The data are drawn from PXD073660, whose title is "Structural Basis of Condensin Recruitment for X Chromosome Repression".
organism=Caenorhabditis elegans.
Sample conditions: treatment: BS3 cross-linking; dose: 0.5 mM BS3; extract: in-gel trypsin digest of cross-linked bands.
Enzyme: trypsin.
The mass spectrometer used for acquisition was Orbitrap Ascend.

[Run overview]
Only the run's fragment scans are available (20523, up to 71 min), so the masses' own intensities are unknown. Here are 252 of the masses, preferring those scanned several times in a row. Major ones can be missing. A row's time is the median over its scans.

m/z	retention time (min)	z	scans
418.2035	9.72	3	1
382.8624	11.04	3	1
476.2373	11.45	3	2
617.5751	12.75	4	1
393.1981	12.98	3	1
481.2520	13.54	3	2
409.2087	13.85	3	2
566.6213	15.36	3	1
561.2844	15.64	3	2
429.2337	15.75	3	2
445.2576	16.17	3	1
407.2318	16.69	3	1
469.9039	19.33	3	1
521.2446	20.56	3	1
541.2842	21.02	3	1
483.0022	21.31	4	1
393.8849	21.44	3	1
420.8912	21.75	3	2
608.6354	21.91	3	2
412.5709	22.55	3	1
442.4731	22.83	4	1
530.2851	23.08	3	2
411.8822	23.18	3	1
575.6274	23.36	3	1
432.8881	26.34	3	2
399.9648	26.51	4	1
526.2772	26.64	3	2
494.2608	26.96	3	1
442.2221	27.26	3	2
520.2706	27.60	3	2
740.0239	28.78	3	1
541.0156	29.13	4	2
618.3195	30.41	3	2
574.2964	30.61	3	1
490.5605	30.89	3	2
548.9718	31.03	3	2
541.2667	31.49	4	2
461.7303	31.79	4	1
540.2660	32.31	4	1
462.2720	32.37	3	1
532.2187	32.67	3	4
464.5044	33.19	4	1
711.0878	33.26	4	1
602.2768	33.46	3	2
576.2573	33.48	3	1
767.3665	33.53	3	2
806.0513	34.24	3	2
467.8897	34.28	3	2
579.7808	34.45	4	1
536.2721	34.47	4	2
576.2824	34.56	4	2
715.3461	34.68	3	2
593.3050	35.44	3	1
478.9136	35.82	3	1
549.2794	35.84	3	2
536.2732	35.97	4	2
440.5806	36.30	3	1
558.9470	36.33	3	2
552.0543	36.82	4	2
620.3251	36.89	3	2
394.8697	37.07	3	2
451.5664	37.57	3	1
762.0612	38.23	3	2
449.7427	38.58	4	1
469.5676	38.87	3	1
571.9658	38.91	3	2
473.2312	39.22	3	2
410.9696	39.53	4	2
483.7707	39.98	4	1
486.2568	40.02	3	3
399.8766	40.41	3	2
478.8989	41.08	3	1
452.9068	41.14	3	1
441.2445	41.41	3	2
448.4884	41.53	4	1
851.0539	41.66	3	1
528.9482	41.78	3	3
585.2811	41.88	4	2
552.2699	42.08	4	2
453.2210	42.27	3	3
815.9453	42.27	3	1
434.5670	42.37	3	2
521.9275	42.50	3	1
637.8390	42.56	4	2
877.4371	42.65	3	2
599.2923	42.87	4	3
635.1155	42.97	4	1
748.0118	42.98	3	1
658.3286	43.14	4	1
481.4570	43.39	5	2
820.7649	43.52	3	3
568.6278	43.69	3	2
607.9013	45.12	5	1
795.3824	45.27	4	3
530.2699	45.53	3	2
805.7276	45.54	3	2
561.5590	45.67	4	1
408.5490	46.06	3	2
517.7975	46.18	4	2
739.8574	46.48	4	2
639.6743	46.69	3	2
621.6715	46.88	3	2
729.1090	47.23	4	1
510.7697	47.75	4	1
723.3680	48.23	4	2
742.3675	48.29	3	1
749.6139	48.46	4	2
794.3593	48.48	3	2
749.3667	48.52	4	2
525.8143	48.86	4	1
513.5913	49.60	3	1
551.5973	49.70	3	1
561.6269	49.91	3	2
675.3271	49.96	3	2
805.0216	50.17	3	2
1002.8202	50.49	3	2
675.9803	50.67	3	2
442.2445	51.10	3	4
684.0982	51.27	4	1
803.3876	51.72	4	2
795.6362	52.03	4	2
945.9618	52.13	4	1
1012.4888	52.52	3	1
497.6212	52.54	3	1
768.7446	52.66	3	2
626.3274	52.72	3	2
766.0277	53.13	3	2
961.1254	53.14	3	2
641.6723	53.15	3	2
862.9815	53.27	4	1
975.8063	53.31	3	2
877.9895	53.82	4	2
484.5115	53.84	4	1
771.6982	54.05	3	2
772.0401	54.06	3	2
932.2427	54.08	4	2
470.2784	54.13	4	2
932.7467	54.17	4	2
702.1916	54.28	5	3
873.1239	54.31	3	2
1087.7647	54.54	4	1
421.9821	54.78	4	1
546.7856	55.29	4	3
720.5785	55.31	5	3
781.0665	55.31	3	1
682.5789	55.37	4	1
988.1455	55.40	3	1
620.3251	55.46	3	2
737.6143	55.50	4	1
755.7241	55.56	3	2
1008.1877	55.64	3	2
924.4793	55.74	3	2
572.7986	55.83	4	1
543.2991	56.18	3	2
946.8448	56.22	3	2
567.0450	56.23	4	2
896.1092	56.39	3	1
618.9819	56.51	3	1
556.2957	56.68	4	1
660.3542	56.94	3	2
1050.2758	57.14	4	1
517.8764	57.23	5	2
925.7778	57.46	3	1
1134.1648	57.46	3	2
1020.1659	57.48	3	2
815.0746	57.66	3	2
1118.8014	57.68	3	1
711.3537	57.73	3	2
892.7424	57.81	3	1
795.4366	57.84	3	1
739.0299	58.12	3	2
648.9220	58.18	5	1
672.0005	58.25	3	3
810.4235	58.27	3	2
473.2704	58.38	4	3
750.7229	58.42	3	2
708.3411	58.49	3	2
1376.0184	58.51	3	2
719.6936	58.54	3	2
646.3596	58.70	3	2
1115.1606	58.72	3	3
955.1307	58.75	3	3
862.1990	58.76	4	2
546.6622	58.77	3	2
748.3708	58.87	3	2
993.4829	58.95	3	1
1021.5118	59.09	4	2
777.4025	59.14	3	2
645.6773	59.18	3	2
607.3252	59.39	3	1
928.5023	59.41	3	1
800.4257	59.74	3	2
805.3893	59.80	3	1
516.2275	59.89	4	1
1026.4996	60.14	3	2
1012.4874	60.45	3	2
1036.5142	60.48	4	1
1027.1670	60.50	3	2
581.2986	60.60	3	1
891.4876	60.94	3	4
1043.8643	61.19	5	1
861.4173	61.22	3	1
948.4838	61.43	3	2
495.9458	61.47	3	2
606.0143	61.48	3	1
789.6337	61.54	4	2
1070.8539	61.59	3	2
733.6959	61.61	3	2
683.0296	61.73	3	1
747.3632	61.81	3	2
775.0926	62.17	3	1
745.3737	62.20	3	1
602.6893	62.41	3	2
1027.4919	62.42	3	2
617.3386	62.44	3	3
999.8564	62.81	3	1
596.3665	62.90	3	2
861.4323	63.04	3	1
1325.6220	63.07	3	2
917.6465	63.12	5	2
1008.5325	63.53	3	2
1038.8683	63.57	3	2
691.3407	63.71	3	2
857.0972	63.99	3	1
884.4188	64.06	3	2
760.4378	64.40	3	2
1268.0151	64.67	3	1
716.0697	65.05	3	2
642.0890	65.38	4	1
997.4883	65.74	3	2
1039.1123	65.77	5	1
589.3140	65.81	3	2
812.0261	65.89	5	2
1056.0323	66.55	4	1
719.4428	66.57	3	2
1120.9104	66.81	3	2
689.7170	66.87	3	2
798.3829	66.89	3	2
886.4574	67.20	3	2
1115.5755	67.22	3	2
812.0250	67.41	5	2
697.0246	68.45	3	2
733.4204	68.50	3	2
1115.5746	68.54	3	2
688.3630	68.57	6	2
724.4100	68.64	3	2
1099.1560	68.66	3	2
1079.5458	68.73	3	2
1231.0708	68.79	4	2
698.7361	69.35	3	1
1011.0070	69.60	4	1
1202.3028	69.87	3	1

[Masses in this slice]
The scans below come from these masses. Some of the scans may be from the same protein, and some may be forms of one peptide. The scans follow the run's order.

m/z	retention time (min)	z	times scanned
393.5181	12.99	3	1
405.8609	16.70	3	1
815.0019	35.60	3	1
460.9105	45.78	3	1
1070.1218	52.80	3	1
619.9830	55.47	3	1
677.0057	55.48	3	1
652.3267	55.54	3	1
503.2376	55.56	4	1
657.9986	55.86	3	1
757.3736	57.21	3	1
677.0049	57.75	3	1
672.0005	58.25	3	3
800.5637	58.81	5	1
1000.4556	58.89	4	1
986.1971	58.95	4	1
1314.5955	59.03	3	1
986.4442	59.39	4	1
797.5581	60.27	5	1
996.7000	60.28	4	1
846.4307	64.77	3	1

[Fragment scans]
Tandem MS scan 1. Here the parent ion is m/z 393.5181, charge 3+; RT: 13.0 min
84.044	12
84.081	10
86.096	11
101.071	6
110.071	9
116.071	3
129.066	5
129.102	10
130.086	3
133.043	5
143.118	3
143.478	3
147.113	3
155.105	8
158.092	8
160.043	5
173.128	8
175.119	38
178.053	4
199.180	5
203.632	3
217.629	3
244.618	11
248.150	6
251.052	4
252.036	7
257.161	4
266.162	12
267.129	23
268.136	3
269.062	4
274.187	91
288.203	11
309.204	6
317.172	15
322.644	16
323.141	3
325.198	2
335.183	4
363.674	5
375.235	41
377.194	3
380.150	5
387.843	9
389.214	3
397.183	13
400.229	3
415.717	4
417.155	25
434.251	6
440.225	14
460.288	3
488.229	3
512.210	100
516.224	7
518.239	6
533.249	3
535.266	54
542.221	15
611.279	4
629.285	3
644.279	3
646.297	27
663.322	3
Ions assigned: y1 at 175.12, y2 at 288.20, y3 at 375.24, y4 at 535.27, y4^2+ at 268.14, y5 at 663.32, b2 at 266.16, b3 at 417.16, b4 at 516.22, b5 at 644.28, b5^2+ at 322.64, y1-NH3 at 158.09, y4-NH3 at 518.24, y5-NH3 at 646.30, b2-H2O at 248.15, a4 at 488.23, p-NH3^3+ at 387.84, immonium Q-NH3 at 84.04, immonium K-NH3 at 84.08, immonium L/I at 86.10, immonium Q at 101.07, immonium H at 110.07, immonium C(cam) at 133.04
First choice: HKC[+47.9847]VQC[+57.0215]SIR, probable, 90%
From: Zinc finger protein sdc-3 (sdc-3, P34706)

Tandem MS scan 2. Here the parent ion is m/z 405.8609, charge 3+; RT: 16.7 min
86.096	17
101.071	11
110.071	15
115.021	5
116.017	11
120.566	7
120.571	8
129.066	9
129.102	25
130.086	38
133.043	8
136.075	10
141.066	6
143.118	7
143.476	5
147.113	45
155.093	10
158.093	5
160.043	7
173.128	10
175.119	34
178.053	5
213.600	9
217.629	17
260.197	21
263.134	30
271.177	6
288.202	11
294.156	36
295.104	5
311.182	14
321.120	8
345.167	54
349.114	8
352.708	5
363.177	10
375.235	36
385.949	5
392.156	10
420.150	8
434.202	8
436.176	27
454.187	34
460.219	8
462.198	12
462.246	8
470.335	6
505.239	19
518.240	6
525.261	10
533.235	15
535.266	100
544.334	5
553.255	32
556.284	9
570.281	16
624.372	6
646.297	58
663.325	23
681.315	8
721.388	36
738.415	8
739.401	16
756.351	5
Relative to scan 1, this peptide measures about 37.03 Da heavier. Recurring here: scan 1's y1, y2, y3, y4 and y5. Moved by the same mass: scan 1's b3 to 454.19, b4 to 553.26, b5 to 681.32.
Ions assigned: y1 at 175.12, y2 at 288.20, y3 at 375.24, y4 at 535.27, y5 at 663.33, b2 at 294.16, b3 at 454.19, b4 at 553.26, b5 at 681.32, y1-NH3 at 158.09, y2-NH3 at 271.18, y4-NH3 at 518.24, y5-NH3 at 646.30, b3-H2O at 436.18, a4 at 525.26, immonium L/I at 86.10, immonium Q at 101.07, immonium H at 110.07, immonium C(cam) at 133.04
First choice: HK[+27.9949]C[+57.0215]VQC[+57.0215]SIR, probable, 85%; or something else, unlikely, 15%
From: Zinc finger protein sdc-3 (sdc-3, P34706)

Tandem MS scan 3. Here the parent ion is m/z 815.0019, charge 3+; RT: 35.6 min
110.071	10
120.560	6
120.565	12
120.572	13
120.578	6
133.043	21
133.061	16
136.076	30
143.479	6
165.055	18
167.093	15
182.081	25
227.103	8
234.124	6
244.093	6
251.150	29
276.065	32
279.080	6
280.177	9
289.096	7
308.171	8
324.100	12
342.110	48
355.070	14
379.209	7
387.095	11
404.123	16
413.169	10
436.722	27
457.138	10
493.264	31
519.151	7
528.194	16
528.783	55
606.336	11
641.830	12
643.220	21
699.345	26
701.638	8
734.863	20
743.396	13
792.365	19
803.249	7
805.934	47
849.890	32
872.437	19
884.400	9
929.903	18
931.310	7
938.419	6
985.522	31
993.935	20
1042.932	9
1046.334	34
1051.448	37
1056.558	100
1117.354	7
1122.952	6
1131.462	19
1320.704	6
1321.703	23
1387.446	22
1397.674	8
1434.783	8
Ions assigned: y1 at 182.08, y2 at 342.11, y3 at 457.14, y11 at 1387.45, b2 at 251.15, b3 at 379.21, b5 at 606.34, b6 at 743.40, b7 at 872.44, b7^2+ at 436.72, b8 at 985.52, b8^2+ at 493.26, b9 at 1056.56, b9^2+ at 528.78, b11^2+ at 641.83, b12 at 1397.67, b12^2+ at 699.35, b13^2+ at 734.86, b15^2+ at 849.89, b16^2+ at 929.90, b17^2+ at 993.94, b18^2+ at 1051.45, b19^2+ at 1131.46, y2-H2O at 324.10, b18-NH3^2+ at 1042.93, b19-NH3^2+ at 1122.95, internal-PE at 227.10, internal-QD at 244.09, internal-DC[+57.0215] at 276.07, internal-C[+57.0215]Q at 289.10, internal-DC[+57.0215]Q at 404.12, internal-APED at 413.17, internal-DDC[+57.0215]Q at 519.15, internal-PEDAD at 528.19, internal-PEDADD at 643.22, immonium H at 110.07, immonium C(cam) at 133.04, immonium Y at 136.08
First choice: LHQNLHELAPEDADDC[+57.0215]QDC[+57.0215]Y, confident, 99%
From: Zinc finger protein sdc-3 (sdc-3, P34706)

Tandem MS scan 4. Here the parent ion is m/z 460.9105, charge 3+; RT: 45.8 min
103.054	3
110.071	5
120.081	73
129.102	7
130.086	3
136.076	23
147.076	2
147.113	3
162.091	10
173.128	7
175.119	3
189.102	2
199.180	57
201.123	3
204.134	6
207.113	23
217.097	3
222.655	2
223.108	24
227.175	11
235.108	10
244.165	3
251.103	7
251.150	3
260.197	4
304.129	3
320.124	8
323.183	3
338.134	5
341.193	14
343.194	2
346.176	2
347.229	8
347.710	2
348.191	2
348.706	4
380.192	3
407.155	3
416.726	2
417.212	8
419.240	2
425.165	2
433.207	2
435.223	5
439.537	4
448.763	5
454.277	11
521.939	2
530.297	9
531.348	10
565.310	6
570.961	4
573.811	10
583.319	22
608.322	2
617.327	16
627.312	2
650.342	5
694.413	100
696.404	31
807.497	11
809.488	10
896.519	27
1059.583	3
Ions assigned: y1 at 147.11, y2 at 204.13, y3 at 341.19, y4 at 454.28, y5 at 583.32, y6 at 696.40, y6^2+ at 348.71, y7 at 809.49, y8 at 896.52, y8^2+ at 448.76, y9 at 1059.58, y9^2+ at 530.30, y10^2+ at 573.81, y11^2+ at 617.33, b2 at 235.11, y1-H2O at 129.10, y1-NH3 at 130.09, y3-H2O at 323.18, y5-H2O at 565.31, y11-H2O^2+ at 608.32, b2-H2O at 217.10, b3-H2O at 304.13, a2 at 207.11, internal-SL-CO at 173.13, internal-LL-CO at 199.18, internal-SL at 201.12, internal-SY-CO at 223.11, internal-LL at 227.18, internal-SY at 251.10, internal-LH at 251.15, internal-SSY-H2O at 320.12, internal-SSY at 338.13, internal-ELH at 380.19, internal-SSYS at 425.17, immonium H at 110.07, immonium F at 120.08, immonium Y at 136.08
First choice: FSSYSLLELHGK, confident, 99%
From: Zinc finger protein sdc-3 (sdc-3, P34706)

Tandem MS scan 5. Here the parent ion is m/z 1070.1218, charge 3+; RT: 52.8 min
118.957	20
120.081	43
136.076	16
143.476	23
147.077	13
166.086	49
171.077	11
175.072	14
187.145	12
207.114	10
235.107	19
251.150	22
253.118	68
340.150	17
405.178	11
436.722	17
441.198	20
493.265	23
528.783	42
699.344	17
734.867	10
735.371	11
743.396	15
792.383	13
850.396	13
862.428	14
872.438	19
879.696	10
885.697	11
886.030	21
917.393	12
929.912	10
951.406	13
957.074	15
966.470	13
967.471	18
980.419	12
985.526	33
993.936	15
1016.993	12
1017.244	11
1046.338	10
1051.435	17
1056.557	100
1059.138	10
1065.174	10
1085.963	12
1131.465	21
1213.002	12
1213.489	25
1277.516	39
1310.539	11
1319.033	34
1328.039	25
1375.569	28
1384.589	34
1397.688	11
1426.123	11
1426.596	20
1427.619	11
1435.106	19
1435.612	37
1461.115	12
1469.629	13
Relative to scan 3, this peptide measures about 765.36 Da heavier. Shared peaks include that scan's b9, b9^2+, b12, b12^2+, b13^2+, b16^2+, b17^2+ and b19^2+.
Ions assigned: y1 at 166.09, y2 at 253.12, y3 at 340.15, y4 at 441.20, b2 at 251.15, b6 at 743.40, b7 at 872.44, b7^2+ at 436.72, b8 at 985.53, b8^2+ at 493.27, b9 at 1056.56, b9^2+ at 528.78, b12 at 1397.69, b12^2+ at 699.34, b13^2+ at 734.87, b14^2+ at 792.38, b16^2+ at 929.91, b17^2+ at 993.94, b19^2+ at 1131.47, b20^2+ at 1213.00, b21^2+ at 1277.52, b22^2+ at 1328.04, b23^2+ at 1384.59, b24^2+ at 1435.11, y2-H2O at 235.11, b22-H2O^2+ at 1319.03, b23-H2O^2+ at 1375.57, b24-NH3^2+ at 1426.60, b25-H2O^2+ at 1469.63, internal-SS-CO at 147.08, internal-SS at 175.07, immonium F at 120.08, immonium Y at 136.08, b13^2+ M+1 at 735.37, b24^2+ M+1 at 1435.61
First choice: LHQNLHELAPEDADDC[+57.0215]QDC[+57.0215]YETLTSSF, confident, 99%
From: Zinc finger protein sdc-3 (sdc-3, P34706)

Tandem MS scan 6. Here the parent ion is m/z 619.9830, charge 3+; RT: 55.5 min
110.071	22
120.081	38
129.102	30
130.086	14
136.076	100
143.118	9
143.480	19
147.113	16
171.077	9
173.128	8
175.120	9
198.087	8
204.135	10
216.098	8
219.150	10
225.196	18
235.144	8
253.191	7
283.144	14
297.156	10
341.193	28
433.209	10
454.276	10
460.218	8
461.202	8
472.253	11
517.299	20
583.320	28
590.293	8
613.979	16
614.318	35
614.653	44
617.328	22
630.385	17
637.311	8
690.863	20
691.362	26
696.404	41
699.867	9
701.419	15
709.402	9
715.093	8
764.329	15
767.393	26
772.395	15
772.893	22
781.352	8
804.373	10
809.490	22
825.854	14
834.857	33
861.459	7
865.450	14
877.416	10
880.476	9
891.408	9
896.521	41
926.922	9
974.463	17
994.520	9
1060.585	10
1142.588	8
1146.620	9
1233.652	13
Compared with scan 4, the neutral mass is about 477.22 Da heavier. Shared peaks include that scan's y2, y3, y4, y5, y6, y7, y8 and y11^2+.
Ions assigned: y1 at 147.11, y2 at 204.14, y3 at 341.19, y4 at 454.28, y5 at 583.32, y6 at 696.40, y7 at 809.49, y8 at 896.52, y10 at 1146.62, y11 at 1233.65, y11^2+ at 617.33, y12^2+ at 690.86, y13^2+ at 772.40, y15^2+ at 865.45, b2 at 216.10, y1-H2O at 129.10, y1-NH3 at 130.09, b2-H2O at 198.09, b3-H2O at 297.16, b4-H2O at 460.22, b4-NH3 at 461.20, b7-H2O at 781.35, p-H2O^3+ at 613.98, immonium H at 110.07, immonium F at 120.08, immonium Y at 136.08, y12^2+ M+1 at 691.36, y13^2+ M+1 at 772.89
First choice: QSVYFSSYSLLELHGK, confident, 99%
From: Zinc finger protein sdc-3 (sdc-3, P34706)

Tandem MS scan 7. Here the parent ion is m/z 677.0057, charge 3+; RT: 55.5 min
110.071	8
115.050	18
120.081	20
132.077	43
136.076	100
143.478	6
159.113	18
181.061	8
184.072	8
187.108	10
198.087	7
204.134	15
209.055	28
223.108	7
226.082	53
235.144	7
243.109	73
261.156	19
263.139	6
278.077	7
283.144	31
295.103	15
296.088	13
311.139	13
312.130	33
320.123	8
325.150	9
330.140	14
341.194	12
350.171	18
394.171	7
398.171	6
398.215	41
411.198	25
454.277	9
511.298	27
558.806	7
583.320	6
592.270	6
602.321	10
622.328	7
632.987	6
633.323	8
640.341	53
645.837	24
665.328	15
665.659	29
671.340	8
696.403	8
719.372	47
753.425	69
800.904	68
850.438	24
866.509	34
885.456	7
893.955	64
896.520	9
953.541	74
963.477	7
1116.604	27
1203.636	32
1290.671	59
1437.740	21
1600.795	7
Ions assigned: y1 at 204.13, y2 at 261.16, y3 at 398.22, y4 at 511.30, y5 at 640.34, y6 at 753.43, y7 at 866.51, y8 at 953.54, y9 at 1116.60, y9^2+ at 558.81, y10 at 1203.64, y10^2+ at 602.32, y11 at 1290.67, y11^2+ at 645.84, y12 at 1437.74, y12^2+ at 719.37, y13 at 1600.80, y13^2+ at 800.90, y14^2+ at 850.44, y15^2+ at 893.96, b2 at 243.11, b3 at 330.14, b5 at 592.27, y1-NH3 at 187.11, y5-H2O at 622.33, b2-NH3 at 226.08, b3-H2O at 312.13, b4-H2O at 411.20, internal-VY-CO at 235.14, internal-VY at 263.14, internal-YF-CO at 283.14, internal-YF at 311.14, internal-SVY at 350.17, internal-YFS at 398.17, immonium H at 110.07, immonium F at 120.08, immonium Y at 136.08
First choice: NQSVYFSSYSLLELHGK[+57.0215], likely, 70%; or NQSVYFSSYSLLELH[+57.0215]GK, unlikely, 5%; or something else, unlikely, 25%
The doubt is over which residue is modified.
From: Zinc finger protein sdc-3 (sdc-3, P34706), if the peptide is right

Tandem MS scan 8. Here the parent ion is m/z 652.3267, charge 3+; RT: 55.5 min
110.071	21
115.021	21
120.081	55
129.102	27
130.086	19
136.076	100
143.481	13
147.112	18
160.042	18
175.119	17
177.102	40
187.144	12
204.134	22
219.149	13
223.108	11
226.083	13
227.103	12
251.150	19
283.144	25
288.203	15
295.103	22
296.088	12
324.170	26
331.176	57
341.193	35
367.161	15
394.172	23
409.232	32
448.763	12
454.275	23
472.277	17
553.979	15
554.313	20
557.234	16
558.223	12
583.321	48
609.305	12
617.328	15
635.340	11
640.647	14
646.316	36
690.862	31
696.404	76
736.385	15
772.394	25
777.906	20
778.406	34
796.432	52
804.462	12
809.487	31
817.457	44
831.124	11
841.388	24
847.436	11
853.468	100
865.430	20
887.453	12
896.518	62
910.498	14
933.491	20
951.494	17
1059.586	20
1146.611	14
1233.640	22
Ions assigned: y1 at 147.11, y2 at 204.13, y3 at 341.19, y4 at 454.28, y5 at 583.32, y6 at 696.40, y7 at 809.49, y8 at 896.52, y8^2+ at 448.76, y9 at 1059.59, y10 at 1146.61, y11 at 1233.64, y11^2+ at 617.33, y12^2+ at 690.86, y13^2+ at 772.39, b2 at 226.08, y1-H2O at 129.10, y1-NH3 at 130.09, y3-NH3 at 324.17, b3-H2O at 295.10, b3-NH3 at 296.09, b4-H2O at 394.17, b5-H2O at 557.23, b5-NH3 at 558.22, p-H2O^3+ at 646.32, internal-LH at 251.15, immonium H at 110.07, immonium F at 120.08, immonium Y at 136.08
First choice: N[-17.0265]QSVYFSSYSLLELHGK, unlikely, 25%; or NQ[-17.0265]SVYFSSYSLLELHGK, unlikely, 15%; or something else, possible, 60%
The doubt is over which residue is modified.
From: Zinc finger protein sdc-3 (sdc-3, P34706), if the peptide is right

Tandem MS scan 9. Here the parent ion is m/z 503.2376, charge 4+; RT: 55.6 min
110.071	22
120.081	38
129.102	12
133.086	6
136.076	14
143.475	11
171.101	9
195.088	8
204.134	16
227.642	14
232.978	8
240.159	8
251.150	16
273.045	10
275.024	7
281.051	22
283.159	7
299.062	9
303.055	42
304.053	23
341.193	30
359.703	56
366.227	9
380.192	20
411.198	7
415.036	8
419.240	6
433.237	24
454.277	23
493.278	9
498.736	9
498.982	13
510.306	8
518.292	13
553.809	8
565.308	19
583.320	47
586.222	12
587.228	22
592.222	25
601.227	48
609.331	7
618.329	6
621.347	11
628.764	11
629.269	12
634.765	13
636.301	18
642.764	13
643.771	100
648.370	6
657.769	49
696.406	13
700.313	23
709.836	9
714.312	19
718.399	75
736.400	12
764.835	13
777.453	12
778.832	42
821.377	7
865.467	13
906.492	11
Ions assigned: -
First choice: none found

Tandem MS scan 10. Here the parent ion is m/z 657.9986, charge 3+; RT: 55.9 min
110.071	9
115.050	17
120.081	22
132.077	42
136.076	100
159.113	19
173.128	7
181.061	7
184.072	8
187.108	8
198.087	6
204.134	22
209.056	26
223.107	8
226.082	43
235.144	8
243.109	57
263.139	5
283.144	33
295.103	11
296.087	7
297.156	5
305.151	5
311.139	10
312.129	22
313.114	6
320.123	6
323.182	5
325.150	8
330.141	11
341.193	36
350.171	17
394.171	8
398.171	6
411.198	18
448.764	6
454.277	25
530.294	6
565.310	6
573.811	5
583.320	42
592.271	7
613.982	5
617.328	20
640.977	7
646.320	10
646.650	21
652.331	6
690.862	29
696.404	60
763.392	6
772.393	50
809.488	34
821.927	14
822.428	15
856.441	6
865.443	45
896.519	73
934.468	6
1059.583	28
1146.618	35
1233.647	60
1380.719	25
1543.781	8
Against scan 6, the neutral mass is about 114.05 Da heavier. Recurring here: scan 6's y7, y8, y10, y11, y11^2+, y12^2+, y13^2+ and y15^2+. Shifted by that mass: scan 6's b2 to 330.14 (b3 here).
Ions assigned: y2 at 204.13, y3 at 341.19, y4 at 454.28, y5 at 583.32, y6 at 696.40, y7 at 809.49, y8 at 896.52, y8^2+ at 448.76, y9 at 1059.58, y9^2+ at 530.29, y10 at 1146.62, y10^2+ at 573.81, y11 at 1233.65, y11^2+ at 617.33, y12 at 1380.72, y12^2+ at 690.86, y13 at 1543.78, y13^2+ at 772.39, y14^2+ at 821.93, y15^2+ at 865.44, b2 at 243.11, b3 at 330.14, b5 at 592.27, y2-NH3 at 187.11, y3-H2O at 323.18, y5-H2O at 565.31, y13-H2O^2+ at 763.39, y15-H2O^2+ at 856.44, b2-NH3 at 226.08, b3-H2O at 312.13, b3-NH3 at 313.11, b4-H2O at 411.20, internal-VY-CO at 235.14, internal-VY at 263.14, internal-YF-CO at 283.14, internal-YF at 311.14, internal-SVY at 350.17, internal-YFS at 398.17, immonium H at 110.07, immonium F at 120.08, immonium Y at 136.08, y14^2+ M+1 at 822.43
First choice: NQSVYFSSYSLLELHGK, confident, 99%
From: Zinc finger protein sdc-3 (sdc-3, P34706)

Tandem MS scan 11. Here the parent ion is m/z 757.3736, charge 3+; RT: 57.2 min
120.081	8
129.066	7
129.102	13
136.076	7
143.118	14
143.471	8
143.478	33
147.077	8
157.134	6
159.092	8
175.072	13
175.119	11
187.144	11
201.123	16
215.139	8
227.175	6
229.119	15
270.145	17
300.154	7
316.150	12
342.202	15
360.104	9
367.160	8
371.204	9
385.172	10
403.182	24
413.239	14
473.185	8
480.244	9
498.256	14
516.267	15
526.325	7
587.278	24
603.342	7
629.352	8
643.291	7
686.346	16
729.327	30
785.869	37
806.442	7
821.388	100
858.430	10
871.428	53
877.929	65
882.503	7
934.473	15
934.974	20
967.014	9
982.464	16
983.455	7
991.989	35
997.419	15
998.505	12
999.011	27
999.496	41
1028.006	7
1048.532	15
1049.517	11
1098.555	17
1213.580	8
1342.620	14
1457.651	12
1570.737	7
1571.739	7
Ions assigned: y3 at 371.20, y5 at 587.28, y6 at 686.35, y8 at 871.43, y10 at 1098.56, y11 at 1213.58, y12 at 1342.62, y13 at 1457.65, y13^2+ at 729.33, y14 at 1570.74, y14^2+ at 785.87, y15^2+ at 821.39, y16^2+ at 877.93, y17^2+ at 934.47, y18^2+ at 991.99, y19^2+ at 1048.53, b2 at 175.07, b4 at 403.18, b5 at 516.27, b6 at 629.35, y1-H2O at 129.10, y9-NH3 at 982.46, b3-H2O at 270.15, b4-H2O at 385.17, b5-H2O at 498.26, a2 at 147.08, internal-SI at 201.12, internal-LL at 227.18, internal-ID at 229.12, internal-ALD at 300.15, internal-SID at 316.15, internal-IDL at 342.20, internal-DED at 360.10, internal-DLLA at 413.24, internal-LDED at 473.19, y17^2+ M+1 at 934.97, y14 M+1 at 1571.74
First choice: SSIDLLALDEDVQGQVSESHK, confident, 99%
From: Zinc finger protein sdc-3 (sdc-3, P34706)

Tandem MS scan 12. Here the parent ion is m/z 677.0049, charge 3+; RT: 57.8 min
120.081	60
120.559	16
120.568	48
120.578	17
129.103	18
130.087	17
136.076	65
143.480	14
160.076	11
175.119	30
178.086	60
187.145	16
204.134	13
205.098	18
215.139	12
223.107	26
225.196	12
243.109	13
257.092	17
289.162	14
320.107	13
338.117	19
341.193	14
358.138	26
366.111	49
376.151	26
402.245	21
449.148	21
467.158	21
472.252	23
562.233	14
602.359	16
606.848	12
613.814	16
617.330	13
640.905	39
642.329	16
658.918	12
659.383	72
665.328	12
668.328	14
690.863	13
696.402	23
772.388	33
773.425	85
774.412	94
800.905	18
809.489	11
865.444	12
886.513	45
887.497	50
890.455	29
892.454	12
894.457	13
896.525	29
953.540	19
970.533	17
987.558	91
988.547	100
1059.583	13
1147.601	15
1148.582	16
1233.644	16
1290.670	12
Against scan 10, this peptide measures about 57.02 Da heavier. Recurring here: scan 10's y7, y8, y9, y11, y11^2+, y12^2+, y13^2+ and y15^2+.
Ions assigned: y2 at 204.13, y3 at 341.19, y6 at 696.40, y7 at 809.49, y8 at 896.53, y9 at 1059.58, y11 at 1233.64, y11^2+ at 617.33, y12^2+ at 690.86, y13^2+ at 772.39, y15^2+ at 865.44, y1-H2O at 129.10, y1-NH3 at 130.09, immonium F at 120.08, immonium Y at 136.08
First choice: [+57.0215]-NQSVYFSSYSLLELHGK, possible, 60%; or something else, possible, 40%
From: Zinc finger protein sdc-3 (sdc-3, P34706), if the peptide is right

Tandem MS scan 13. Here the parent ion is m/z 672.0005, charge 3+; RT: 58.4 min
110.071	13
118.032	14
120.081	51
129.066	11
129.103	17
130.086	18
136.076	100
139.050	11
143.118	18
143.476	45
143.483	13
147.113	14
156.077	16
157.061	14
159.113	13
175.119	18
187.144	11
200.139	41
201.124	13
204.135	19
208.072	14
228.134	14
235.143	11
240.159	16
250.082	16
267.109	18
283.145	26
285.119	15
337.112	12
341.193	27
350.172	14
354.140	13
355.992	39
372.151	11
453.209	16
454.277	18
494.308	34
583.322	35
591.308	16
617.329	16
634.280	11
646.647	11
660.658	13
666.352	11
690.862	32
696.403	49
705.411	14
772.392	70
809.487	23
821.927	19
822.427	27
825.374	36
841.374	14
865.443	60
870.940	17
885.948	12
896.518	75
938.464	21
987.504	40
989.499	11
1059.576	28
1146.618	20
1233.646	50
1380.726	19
Against scan 10, this peptide measures about 42.01 Da heavier. The peaks in common include scan 10's y10, y11, y11^2+, y12, y12^2+, y13^2+, y14^2+ and y15^2+. Moved by the same mass: that scan's b2 to 285.12, b3 to 372.15, b5 to 634.28.
Ions assigned: y1 at 147.11, y2 at 204.14, y3 at 341.19, y4 at 454.28, y5 at 583.32, y6 at 696.40, y7 at 809.49, y8 at 896.52, y9 at 1059.58, y10 at 1146.62, y11 at 1233.65, y11^2+ at 617.33, y12 at 1380.73, y12^2+ at 690.86, y13^2+ at 772.39, y14^2+ at 821.93, y15^2+ at 865.44, b1 at 157.06, b2 at 285.12, b3 at 372.15, b5 at 634.28, y1-H2O at 129.10, y1-NH3 at 130.09, b2-H2O at 267.11, b3-H2O at 354.14, b4-H2O at 453.21, a1 at 129.07, internal-SL at 201.12, internal-SVY at 350.17, immonium H at 110.07, immonium F at 120.08, immonium Y at 136.08, y14^2+ M+1 at 822.43
First choice: [+42.0106]-NQSVYFSSYSLLELHGK, probable, 90%
From: Zinc finger protein sdc-3 (sdc-3, P34706)

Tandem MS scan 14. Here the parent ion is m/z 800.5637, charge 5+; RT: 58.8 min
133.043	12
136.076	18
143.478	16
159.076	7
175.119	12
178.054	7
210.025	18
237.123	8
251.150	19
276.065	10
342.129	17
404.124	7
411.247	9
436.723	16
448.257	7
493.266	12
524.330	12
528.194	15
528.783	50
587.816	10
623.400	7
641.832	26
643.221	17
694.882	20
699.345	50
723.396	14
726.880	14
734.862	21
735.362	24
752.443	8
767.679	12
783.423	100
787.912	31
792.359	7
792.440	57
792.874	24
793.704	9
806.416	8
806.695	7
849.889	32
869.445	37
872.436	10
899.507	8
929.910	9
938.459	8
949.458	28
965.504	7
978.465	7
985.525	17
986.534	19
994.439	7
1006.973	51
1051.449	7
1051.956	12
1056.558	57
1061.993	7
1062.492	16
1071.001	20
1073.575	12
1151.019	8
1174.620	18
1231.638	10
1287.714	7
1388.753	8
Against scan 5, the neutral mass is about 790.44 Da heavier. Shared peaks include that scan's b7^2+, b8, b8^2+, b9, b9^2+, b12^2+, b13^2+ and b16^2+.
Ions assigned: y1 at 175.12, y3 at 411.25, y4 at 524.33, y5 at 623.40, y6 at 752.44, y7 at 899.51, y8 at 986.53, y9 at 1073.58, y10 at 1174.62, y10^2+ at 587.82, y11 at 1287.71, y12 at 1388.75, y12^2+ at 694.88, y13^2+ at 787.91, y14^2+ at 869.45, y15^2+ at 949.46, y16^2+ at 1006.97, y17^2+ at 1071.00, y18^2+ at 1151.02, y18^3+ at 767.68, b2 at 251.15, b7 at 872.44, b7^2+ at 436.72, b8 at 985.53, b8^2+ at 493.27, b9 at 1056.56, b9^2+ at 528.78, b11^2+ at 641.83, b12^2+ at 699.35, b13^2+ at 734.86, b15^2+ at 849.89, b16^2+ at 929.91, b18^2+ at 1051.45, y17-H2O^2+ at 1061.99, y17-NH3^2+ at 1062.49, internal-DC[+57.0215] at 276.07, internal-PED at 342.13, internal-DC[+57.0215]Q at 404.12, internal-PEDAD at 528.19, internal-PEDADD at 643.22, immonium C(cam) at 133.04, immonium Y at 136.08, b13^2+ M+1 at 735.36, b18^2+ M+1 at 1051.96
First choice: LHQNLHELAPEDADDC[+57.0215]QDC[+57.0215]YE[+57.0215]TLTSSFEVIVHR, probable, 90%
From: Zinc finger protein sdc-3 (sdc-3, P34706)

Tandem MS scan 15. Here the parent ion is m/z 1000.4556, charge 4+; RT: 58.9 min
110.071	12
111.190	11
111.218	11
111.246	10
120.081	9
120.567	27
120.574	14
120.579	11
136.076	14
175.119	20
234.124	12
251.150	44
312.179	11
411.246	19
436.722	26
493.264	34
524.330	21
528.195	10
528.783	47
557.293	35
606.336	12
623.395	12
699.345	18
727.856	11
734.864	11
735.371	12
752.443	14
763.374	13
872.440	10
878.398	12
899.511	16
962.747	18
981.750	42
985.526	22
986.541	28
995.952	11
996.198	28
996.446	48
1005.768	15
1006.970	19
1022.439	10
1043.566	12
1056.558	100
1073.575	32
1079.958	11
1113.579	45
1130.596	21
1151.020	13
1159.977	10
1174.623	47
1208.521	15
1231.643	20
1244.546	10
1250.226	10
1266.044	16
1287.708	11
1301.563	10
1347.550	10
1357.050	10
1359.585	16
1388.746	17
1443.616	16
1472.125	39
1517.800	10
Ions assigned: -
First choice: no reliable match

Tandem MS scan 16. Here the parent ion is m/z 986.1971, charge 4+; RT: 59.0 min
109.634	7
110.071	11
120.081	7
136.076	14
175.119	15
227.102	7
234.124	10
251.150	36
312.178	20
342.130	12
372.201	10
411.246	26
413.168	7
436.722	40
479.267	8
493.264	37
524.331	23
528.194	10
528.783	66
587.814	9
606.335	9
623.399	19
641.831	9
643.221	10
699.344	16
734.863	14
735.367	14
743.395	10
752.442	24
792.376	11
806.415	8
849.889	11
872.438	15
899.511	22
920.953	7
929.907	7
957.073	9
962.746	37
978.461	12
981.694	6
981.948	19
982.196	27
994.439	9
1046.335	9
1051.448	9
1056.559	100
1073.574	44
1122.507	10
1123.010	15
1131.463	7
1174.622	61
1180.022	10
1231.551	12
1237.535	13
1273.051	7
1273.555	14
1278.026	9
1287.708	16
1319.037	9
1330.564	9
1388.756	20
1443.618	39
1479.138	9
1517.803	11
Compared with scan 14, the neutral mass is about 57.02 Da lighter. The peaks in common include scan 14's y5, y6, y7, y9, y10, y10^2+, y11 and y12. Shifted by that mass, divided by the ion's charge: scan 14's y15^2+ to 920.95, y16^2+ to 978.46, y18^2+ to 1122.51.
Ions assigned: y1 at 175.12, y2 at 312.18, y3 at 411.25, y4 at 524.33, y5 at 623.40, y6 at 752.44, y7 at 899.51, y9 at 1073.57, y10 at 1174.62, y10^2+ at 587.81, y11 at 1287.71, y12 at 1388.76, y13 at 1517.80, y15^2+ at 920.95, y16^2+ at 978.46, y18^2+ at 1122.51, y19^2+ at 1180.02, y20^2+ at 1237.54, y21^2+ at 1273.05, y22^2+ at 1330.56, y24^2+ at 1443.62, y24^3+ at 962.75, y25^2+ at 1479.14, b2 at 251.15, b5 at 606.34, b6 at 743.40, b6^2+ at 372.20, b7 at 872.44, b7^2+ at 436.72, b8^2+ at 493.26, b9 at 1056.56, b9^2+ at 528.78, b11^2+ at 641.83, b12^2+ at 699.34, b13^2+ at 734.86, b14^2+ at 792.38, b15^2+ at 849.89, b16^2+ at 929.91, b18^2+ at 1051.45, b19^2+ at 1131.46, b24^3+ at 957.07, b22-H2O^2+ at 1319.04, p-H2O^4+ at 981.69, p-NH3^4+ at 981.95, internal-PE at 227.10, internal-PED at 342.13, internal-APED at 413.17, internal-PEDAD at 528.19, internal-PEDADD at 643.22, immonium H at 110.07, immonium F at 120.08, immonium Y at 136.08, b13^2+ M+1 at 735.37, p-NH3^4+ M+1 at 982.20, y18^2+ M+1 at 1123.01, y21^2+ M+1 at 1273.56
First choice: LHQNLHELAPEDADDC[+57.0215]QDC[+57.0215]YETLTSSFEVIVHR, confident, 99%
From: Zinc finger protein sdc-3 (sdc-3, P34706)

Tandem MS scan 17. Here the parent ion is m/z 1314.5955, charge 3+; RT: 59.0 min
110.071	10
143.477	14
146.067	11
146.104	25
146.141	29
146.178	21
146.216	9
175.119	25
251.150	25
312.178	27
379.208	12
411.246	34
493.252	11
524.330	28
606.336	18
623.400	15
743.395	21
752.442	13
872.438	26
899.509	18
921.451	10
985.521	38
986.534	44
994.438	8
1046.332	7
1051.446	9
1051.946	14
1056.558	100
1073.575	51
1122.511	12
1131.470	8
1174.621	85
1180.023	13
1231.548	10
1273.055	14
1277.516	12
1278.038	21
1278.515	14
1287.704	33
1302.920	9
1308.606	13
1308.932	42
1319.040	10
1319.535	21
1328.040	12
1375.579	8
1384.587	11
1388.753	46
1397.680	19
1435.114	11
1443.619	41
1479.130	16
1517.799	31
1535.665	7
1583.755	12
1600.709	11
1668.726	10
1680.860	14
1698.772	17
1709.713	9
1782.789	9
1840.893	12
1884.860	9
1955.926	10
The same neutral mass as scan 16, in a different charge state and at about the same time. Shared peaks include that scan's y11, y12, y13, y18^2+, y19^2+, y21^2+, y24^2+ and y25^2+.
Ions assigned: y1 at 175.12, y2 at 312.18, y3 at 411.25, y4 at 524.33, y5 at 623.40, y6 at 752.44, y7 at 899.51, y8 at 986.53, y9 at 1073.58, y10 at 1174.62, y11 at 1287.70, y12 at 1388.75, y13 at 1517.80, y14 at 1680.86, y15 at 1840.89, y16 at 1955.93, y18^2+ at 1122.51, y19^2+ at 1180.02, y21^2+ at 1273.06, y24^2+ at 1443.62, y25^2+ at 1479.13, y26^2+ at 1535.67, y28^2+ at 1668.73, b2 at 251.15, b3 at 379.21, b4 at 493.25, b5 at 606.34, b6 at 743.40, b7 at 872.44, b8 at 985.52, b9 at 1056.56, b12 at 1397.68, b14 at 1583.76, b15 at 1698.77, b18^2+ at 1051.45, b19^2+ at 1131.47, b21^2+ at 1277.52, b22^2+ at 1328.04, b23^2+ at 1384.59, b24^2+ at 1435.11, b29^2+ at 1709.71, b22-H2O^2+ at 1319.04, b22-NH3^2+ at 1319.54, b23-H2O^2+ at 1375.58, immonium H at 110.07, b18^2+ M+1 at 1051.95
First choice: LHQNLHELAPEDADDC[+57.0215]QDC[+57.0215]YETLTSSFEVIVHR, confident, 99%
From: Zinc finger protein sdc-3 (sdc-3, P34706)

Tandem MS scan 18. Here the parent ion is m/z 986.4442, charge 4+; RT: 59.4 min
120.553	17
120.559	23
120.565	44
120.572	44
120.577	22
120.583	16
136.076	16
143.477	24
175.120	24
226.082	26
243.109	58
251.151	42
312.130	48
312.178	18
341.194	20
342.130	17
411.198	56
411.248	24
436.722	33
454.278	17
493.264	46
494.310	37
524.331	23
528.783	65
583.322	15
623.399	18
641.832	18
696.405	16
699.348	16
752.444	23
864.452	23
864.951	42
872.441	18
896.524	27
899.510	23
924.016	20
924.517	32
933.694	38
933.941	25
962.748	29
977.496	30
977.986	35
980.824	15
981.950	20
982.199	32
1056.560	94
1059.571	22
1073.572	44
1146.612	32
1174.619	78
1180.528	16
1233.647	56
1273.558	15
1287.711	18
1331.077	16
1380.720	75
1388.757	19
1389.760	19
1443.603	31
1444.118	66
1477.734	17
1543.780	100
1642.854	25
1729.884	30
Compared with scan 17, the neutral mass is about 0.98 Da heavier. Recurring here: that scan's y4, y5, y6, y7, y9, y10, y11 and y12. Moved by the same mass, divided by the ion's charge: scan 17's y19^2+ to 1180.53, y21^2+ to 1273.56, y24^2+ to 1444.12.
Ions assigned: y1 at 175.12, y2 at 312.18, y3 at 411.25, y4 at 524.33, y5 at 623.40, y6 at 752.44, y7 at 899.51, y9 at 1073.57, y10 at 1174.62, y11 at 1287.71, y12 at 1388.76, y19^2+ at 1180.53, y21^2+ at 1273.56, y22^2+ at 1331.08, y24^2+ at 1444.12, b2 at 251.15, b7 at 872.44, b7^2+ at 436.72, b8^2+ at 493.26, b9 at 1056.56, b9^2+ at 528.78, b11^2+ at 641.83, b12^2+ at 699.35, p-H2O^4+ at 981.95, p-NH3^4+ at 982.20, internal-QN at 243.11, internal-PED at 342.13, immonium Y at 136.08, y12 M+1 at 1389.76
First choice: LHQNLHELAPEDADDC[+57.0215]Q[+0.9840]DC[+57.0215]YETLTSSFEVIVHR, probable, 85%; or something else, unlikely, 15%
From: Zinc finger protein sdc-3 (sdc-3, P34706)

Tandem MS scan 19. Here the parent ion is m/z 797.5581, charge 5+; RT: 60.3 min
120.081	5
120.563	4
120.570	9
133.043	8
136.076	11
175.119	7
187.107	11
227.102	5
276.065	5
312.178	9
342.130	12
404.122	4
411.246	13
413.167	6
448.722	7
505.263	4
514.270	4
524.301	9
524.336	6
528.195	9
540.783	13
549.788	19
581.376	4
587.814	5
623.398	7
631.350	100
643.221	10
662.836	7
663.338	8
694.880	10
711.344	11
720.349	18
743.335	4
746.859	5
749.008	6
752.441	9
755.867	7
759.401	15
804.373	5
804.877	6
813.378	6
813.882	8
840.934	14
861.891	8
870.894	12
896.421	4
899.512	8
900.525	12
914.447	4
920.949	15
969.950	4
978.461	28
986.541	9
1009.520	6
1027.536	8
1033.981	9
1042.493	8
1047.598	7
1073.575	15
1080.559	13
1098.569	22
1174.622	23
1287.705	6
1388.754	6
Compared with scan 14, this peptide measures about 15.03 Da lighter. The peaks in common include that scan's y7, y8, y9, y10, y10^2+, y11, y12 and y12^2+.
Ions assigned: y1 at 175.12, y2 at 312.18, y3 at 411.25, y4 at 524.34, y5 at 623.40, y6 at 752.44, y7 at 899.51, y8 at 986.54, y9 at 1073.58, y10 at 1174.62, y10^2+ at 587.81, y11 at 1287.71, y12 at 1388.75, y12^2+ at 694.88, y13^2+ at 759.40, y14^2+ at 840.93, y15^2+ at 920.95, y16^2+ at 978.46, y17^2+ at 1042.49, b7 at 914.45, b8 at 1027.54, b8^2+ at 514.27, b9 at 1098.57, b9^2+ at 549.79, b11^2+ at 662.84, b12^2+ at 720.35, b13^2+ at 755.87, b14^2+ at 813.38, b15^2+ at 870.89, y16-NH3^2+ at 969.95, y17-NH3^2+ at 1033.98, b7-H2O^2+ at 448.72, b8-H2O at 1009.52, b8-H2O^2+ at 505.26, b9-H2O at 1080.56, b9-H2O^2+ at 540.78, b12-H2O^2+ at 711.34, b13-H2O^2+ at 746.86, b14-H2O^2+ at 804.37, b15-H2O^2+ at 861.89, internal-PE at 227.10, internal-DC[+57.0215] at 276.07, internal-PED at 342.13, internal-DC[+57.0215]Q at 404.12, internal-APED at 413.17, internal-PEDAD at 528.20, internal-PEDADD at 643.22, immonium F at 120.08, immonium C(cam) at 133.04, immonium Y at 136.08, b11^2+ M+1 at 663.34, b14-H2O^2+ M+1 at 804.88, b14^2+ M+1 at 813.88
First choice: [+42.0106]-LHQNLHELAPEDADDC[+57.0215]QDC[+57.0215]YETLTSSFEVIVHR, likely, 75%; or something else, unlikely, 25%
From: Zinc finger protein sdc-3 (sdc-3, P34706), if the peptide is right

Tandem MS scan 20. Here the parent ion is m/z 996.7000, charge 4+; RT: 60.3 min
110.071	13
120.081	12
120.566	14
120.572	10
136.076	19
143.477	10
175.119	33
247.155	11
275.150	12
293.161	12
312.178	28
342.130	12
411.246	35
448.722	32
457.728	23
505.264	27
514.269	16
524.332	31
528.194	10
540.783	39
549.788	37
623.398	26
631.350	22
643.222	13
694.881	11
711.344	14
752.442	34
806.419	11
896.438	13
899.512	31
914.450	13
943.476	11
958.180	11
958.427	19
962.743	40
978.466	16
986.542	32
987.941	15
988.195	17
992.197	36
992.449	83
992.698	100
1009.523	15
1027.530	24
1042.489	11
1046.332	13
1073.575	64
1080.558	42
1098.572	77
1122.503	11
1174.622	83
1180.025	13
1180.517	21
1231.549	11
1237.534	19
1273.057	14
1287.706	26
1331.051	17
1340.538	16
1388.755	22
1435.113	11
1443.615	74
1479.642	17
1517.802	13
Compared with scan 14, the neutral mass is about 15.01 Da lighter. The peaks in common include that scan's y6, y7, y8, y9, y10, y11, y12 and y12^2+.
Ions assigned: y1 at 175.12, y2 at 312.18, y3 at 411.25, y4 at 524.33, y5 at 623.40, y6 at 752.44, y7 at 899.51, y8 at 986.54, y9 at 1073.58, y10 at 1174.62, y11 at 1287.71, y12 at 1388.76, y12^2+ at 694.88, y13 at 1517.80, y16^2+ at 978.47, y17^2+ at 1042.49, y18^2+ at 1122.50, y19^2+ at 1180.03, y20^2+ at 1237.53, y21^2+ at 1273.06, y24^2+ at 1443.62, y24^3+ at 962.74, b2 at 293.16, b7 at 914.45, b7^2+ at 457.73, b8 at 1027.53, b8^2+ at 514.27, b9 at 1098.57, b9^2+ at 549.79, y24-NH3^2+ at 1435.11, b2-H2O at 275.15, b7-H2O at 896.44, b7-H2O^2+ at 448.72, b8-H2O at 1009.52, b8-H2O^2+ at 505.26, b9-H2O at 1080.56, b9-H2O^2+ at 540.78, b12-H2O^2+ at 711.34, b22-NH3^2+ at 1340.54, p-H2O^4+ at 992.20, p-NH3^4+ at 992.45, internal-PED at 342.13, internal-PEDAD at 528.19, internal-PEDADD at 643.22, immonium H at 110.07, immonium F at 120.08, immonium Y at 136.08, p-NH3^4+ M+1 at 992.70, y19^2+ M+1 at 1180.52
First choice: [+42.0106]-LHQNLHELAPEDADDC[+57.0215]QDC[+57.0215]YETLTSSFEVIVHR, likely, 80%; or something else, unlikely, 20%
From: Zinc finger protein sdc-3 (sdc-3, P34706), if the peptide is right

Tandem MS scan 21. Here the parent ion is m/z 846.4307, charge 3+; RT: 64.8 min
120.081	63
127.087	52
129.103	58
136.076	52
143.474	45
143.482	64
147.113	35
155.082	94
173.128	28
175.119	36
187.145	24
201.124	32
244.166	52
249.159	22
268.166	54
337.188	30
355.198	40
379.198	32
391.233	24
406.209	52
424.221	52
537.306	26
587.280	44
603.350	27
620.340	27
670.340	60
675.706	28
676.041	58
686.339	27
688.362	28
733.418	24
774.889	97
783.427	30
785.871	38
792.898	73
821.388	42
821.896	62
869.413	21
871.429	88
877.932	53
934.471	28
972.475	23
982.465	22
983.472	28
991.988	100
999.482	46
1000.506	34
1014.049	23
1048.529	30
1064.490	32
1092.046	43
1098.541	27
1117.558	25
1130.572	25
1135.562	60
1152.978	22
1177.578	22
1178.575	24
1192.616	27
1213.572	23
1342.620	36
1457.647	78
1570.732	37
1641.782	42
Relative to scan 11, the neutral mass is about 267.17 Da heavier. Shared peaks include that scan's y13, y14, y14^2+, y15^2+, y16^2+, y17^2+, y18^2+ and y19^2+. Moved by the same mass: scan 11's b4 to 670.34 (b7 here), b5 to 783.43 (b8 here).
Ions assigned: y1 at 147.11, y5 at 587.28, y6 at 686.34, y8 at 871.43, y9 at 999.48, y10 at 1098.54, y11 at 1213.57, y12 at 1342.62, y13 at 1457.65, y14 at 1570.73, y14^2+ at 785.87, y15 at 1641.78, y15^2+ at 821.39, y16^2+ at 877.93, y17^2+ at 934.47, y18^2+ at 991.99, y19^2+ at 1048.53, y20^2+ at 1092.05, y21^2+ at 1135.56, b2 at 155.08, b3 at 268.17, b4 at 355.20, b7 at 670.34, b8 at 783.43, y1-H2O at 129.10, y9-NH3 at 982.47, y16-NH3^2+ at 869.41, y18-NH3^2+ at 983.47, b4-H2O at 337.19, b5-H2O at 424.22, b6-H2O at 537.31, a2 at 127.09, internal-LS-CO at 173.13, internal-LS at 201.12, y15^2+ M+1 at 821.90
First choice: [+26.0157]-AGLSSIDLLALDEDVQGQVSESHK, probable, 85%; or something else, unlikely, 15%
From: Zinc finger protein sdc-3 (sdc-3, P34706)

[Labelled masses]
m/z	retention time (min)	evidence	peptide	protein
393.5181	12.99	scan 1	HKC[+47.9847]VQC[+57.0215]SIR	sdc-3
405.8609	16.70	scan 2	HK[+27.9949]C[+57.0215]VQC[+57.0215]SIR	sdc-3
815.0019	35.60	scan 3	LHQNLHELAPEDADDC[+57.0215]QDC[+57.0215]Y	sdc-3
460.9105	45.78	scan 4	FSSYSLLELHGK	sdc-3
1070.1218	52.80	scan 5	LHQNLHELAPEDADDC[+57.0215]QDC[+57.0215]YETLTSSF	sdc-3
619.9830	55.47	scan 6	QSVYFSSYSLLELHGK	sdc-3
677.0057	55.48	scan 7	NQSVYFSSYSLLELHGK[+57.0215] (uncertain)	sdc-3, if the peptide is right
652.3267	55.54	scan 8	N[-17.0265]QSVYFSSYSLLELHGK (only a guess)	sdc-3, if the peptide is right
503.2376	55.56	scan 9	no label	-
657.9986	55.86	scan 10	NQSVYFSSYSLLELHGK	sdc-3
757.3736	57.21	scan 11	SSIDLLALDEDVQGQVSESHK	sdc-3
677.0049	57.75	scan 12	[+57.0215]-NQSVYFSSYSLLELHGK (uncertain)	sdc-3, if the peptide is right
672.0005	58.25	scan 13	[+42.0106]-NQSVYFSSYSLLELHGK	sdc-3
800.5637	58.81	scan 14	LHQNLHELAPEDADDC[+57.0215]QDC[+57.0215]YE[+57.0215]TLTSSFEVIVHR	sdc-3
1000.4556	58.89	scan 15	no label	-
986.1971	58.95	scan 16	LHQNLHELAPEDADDC[+57.0215]QDC[+57.0215]YETLTSSFEVIVHR	sdc-3
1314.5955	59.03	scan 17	LHQNLHELAPEDADDC[+57.0215]QDC[+57.0215]YETLTSSFEVIVHR	sdc-3
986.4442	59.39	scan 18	LHQNLHELAPEDADDC[+57.0215]Q[+0.9840]DC[+57.0215]YETLTSSFEVIVHR	sdc-3
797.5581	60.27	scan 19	[+42.0106]-LHQNLHELAPEDADDC[+57.0215]QDC[+57.0215]YETLTSSFEVIVHR (uncertain)	sdc-3, if the peptide is right
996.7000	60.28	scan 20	[+42.0106]-LHQNLHELAPEDADDC[+57.0215]QDC[+57.0215]YETLTSSFEVIVHR (uncertain)	sdc-3, if the peptide is right
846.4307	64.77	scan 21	[+26.0157]-AGLSSIDLLALDEDVQGQVSESHK	sdc-3

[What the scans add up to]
- Scans 1, 2, 3, 4, 5, 6, 10, 11, 13, 14, 16, 17, 18 and 21: 9 peptides of Zinc finger protein sdc-3 (sdc-3, P34706). These scans cover residues 2054-2136 of its 2150 residues. Scans 7, 8, 12, 19 and 20 may belong here too.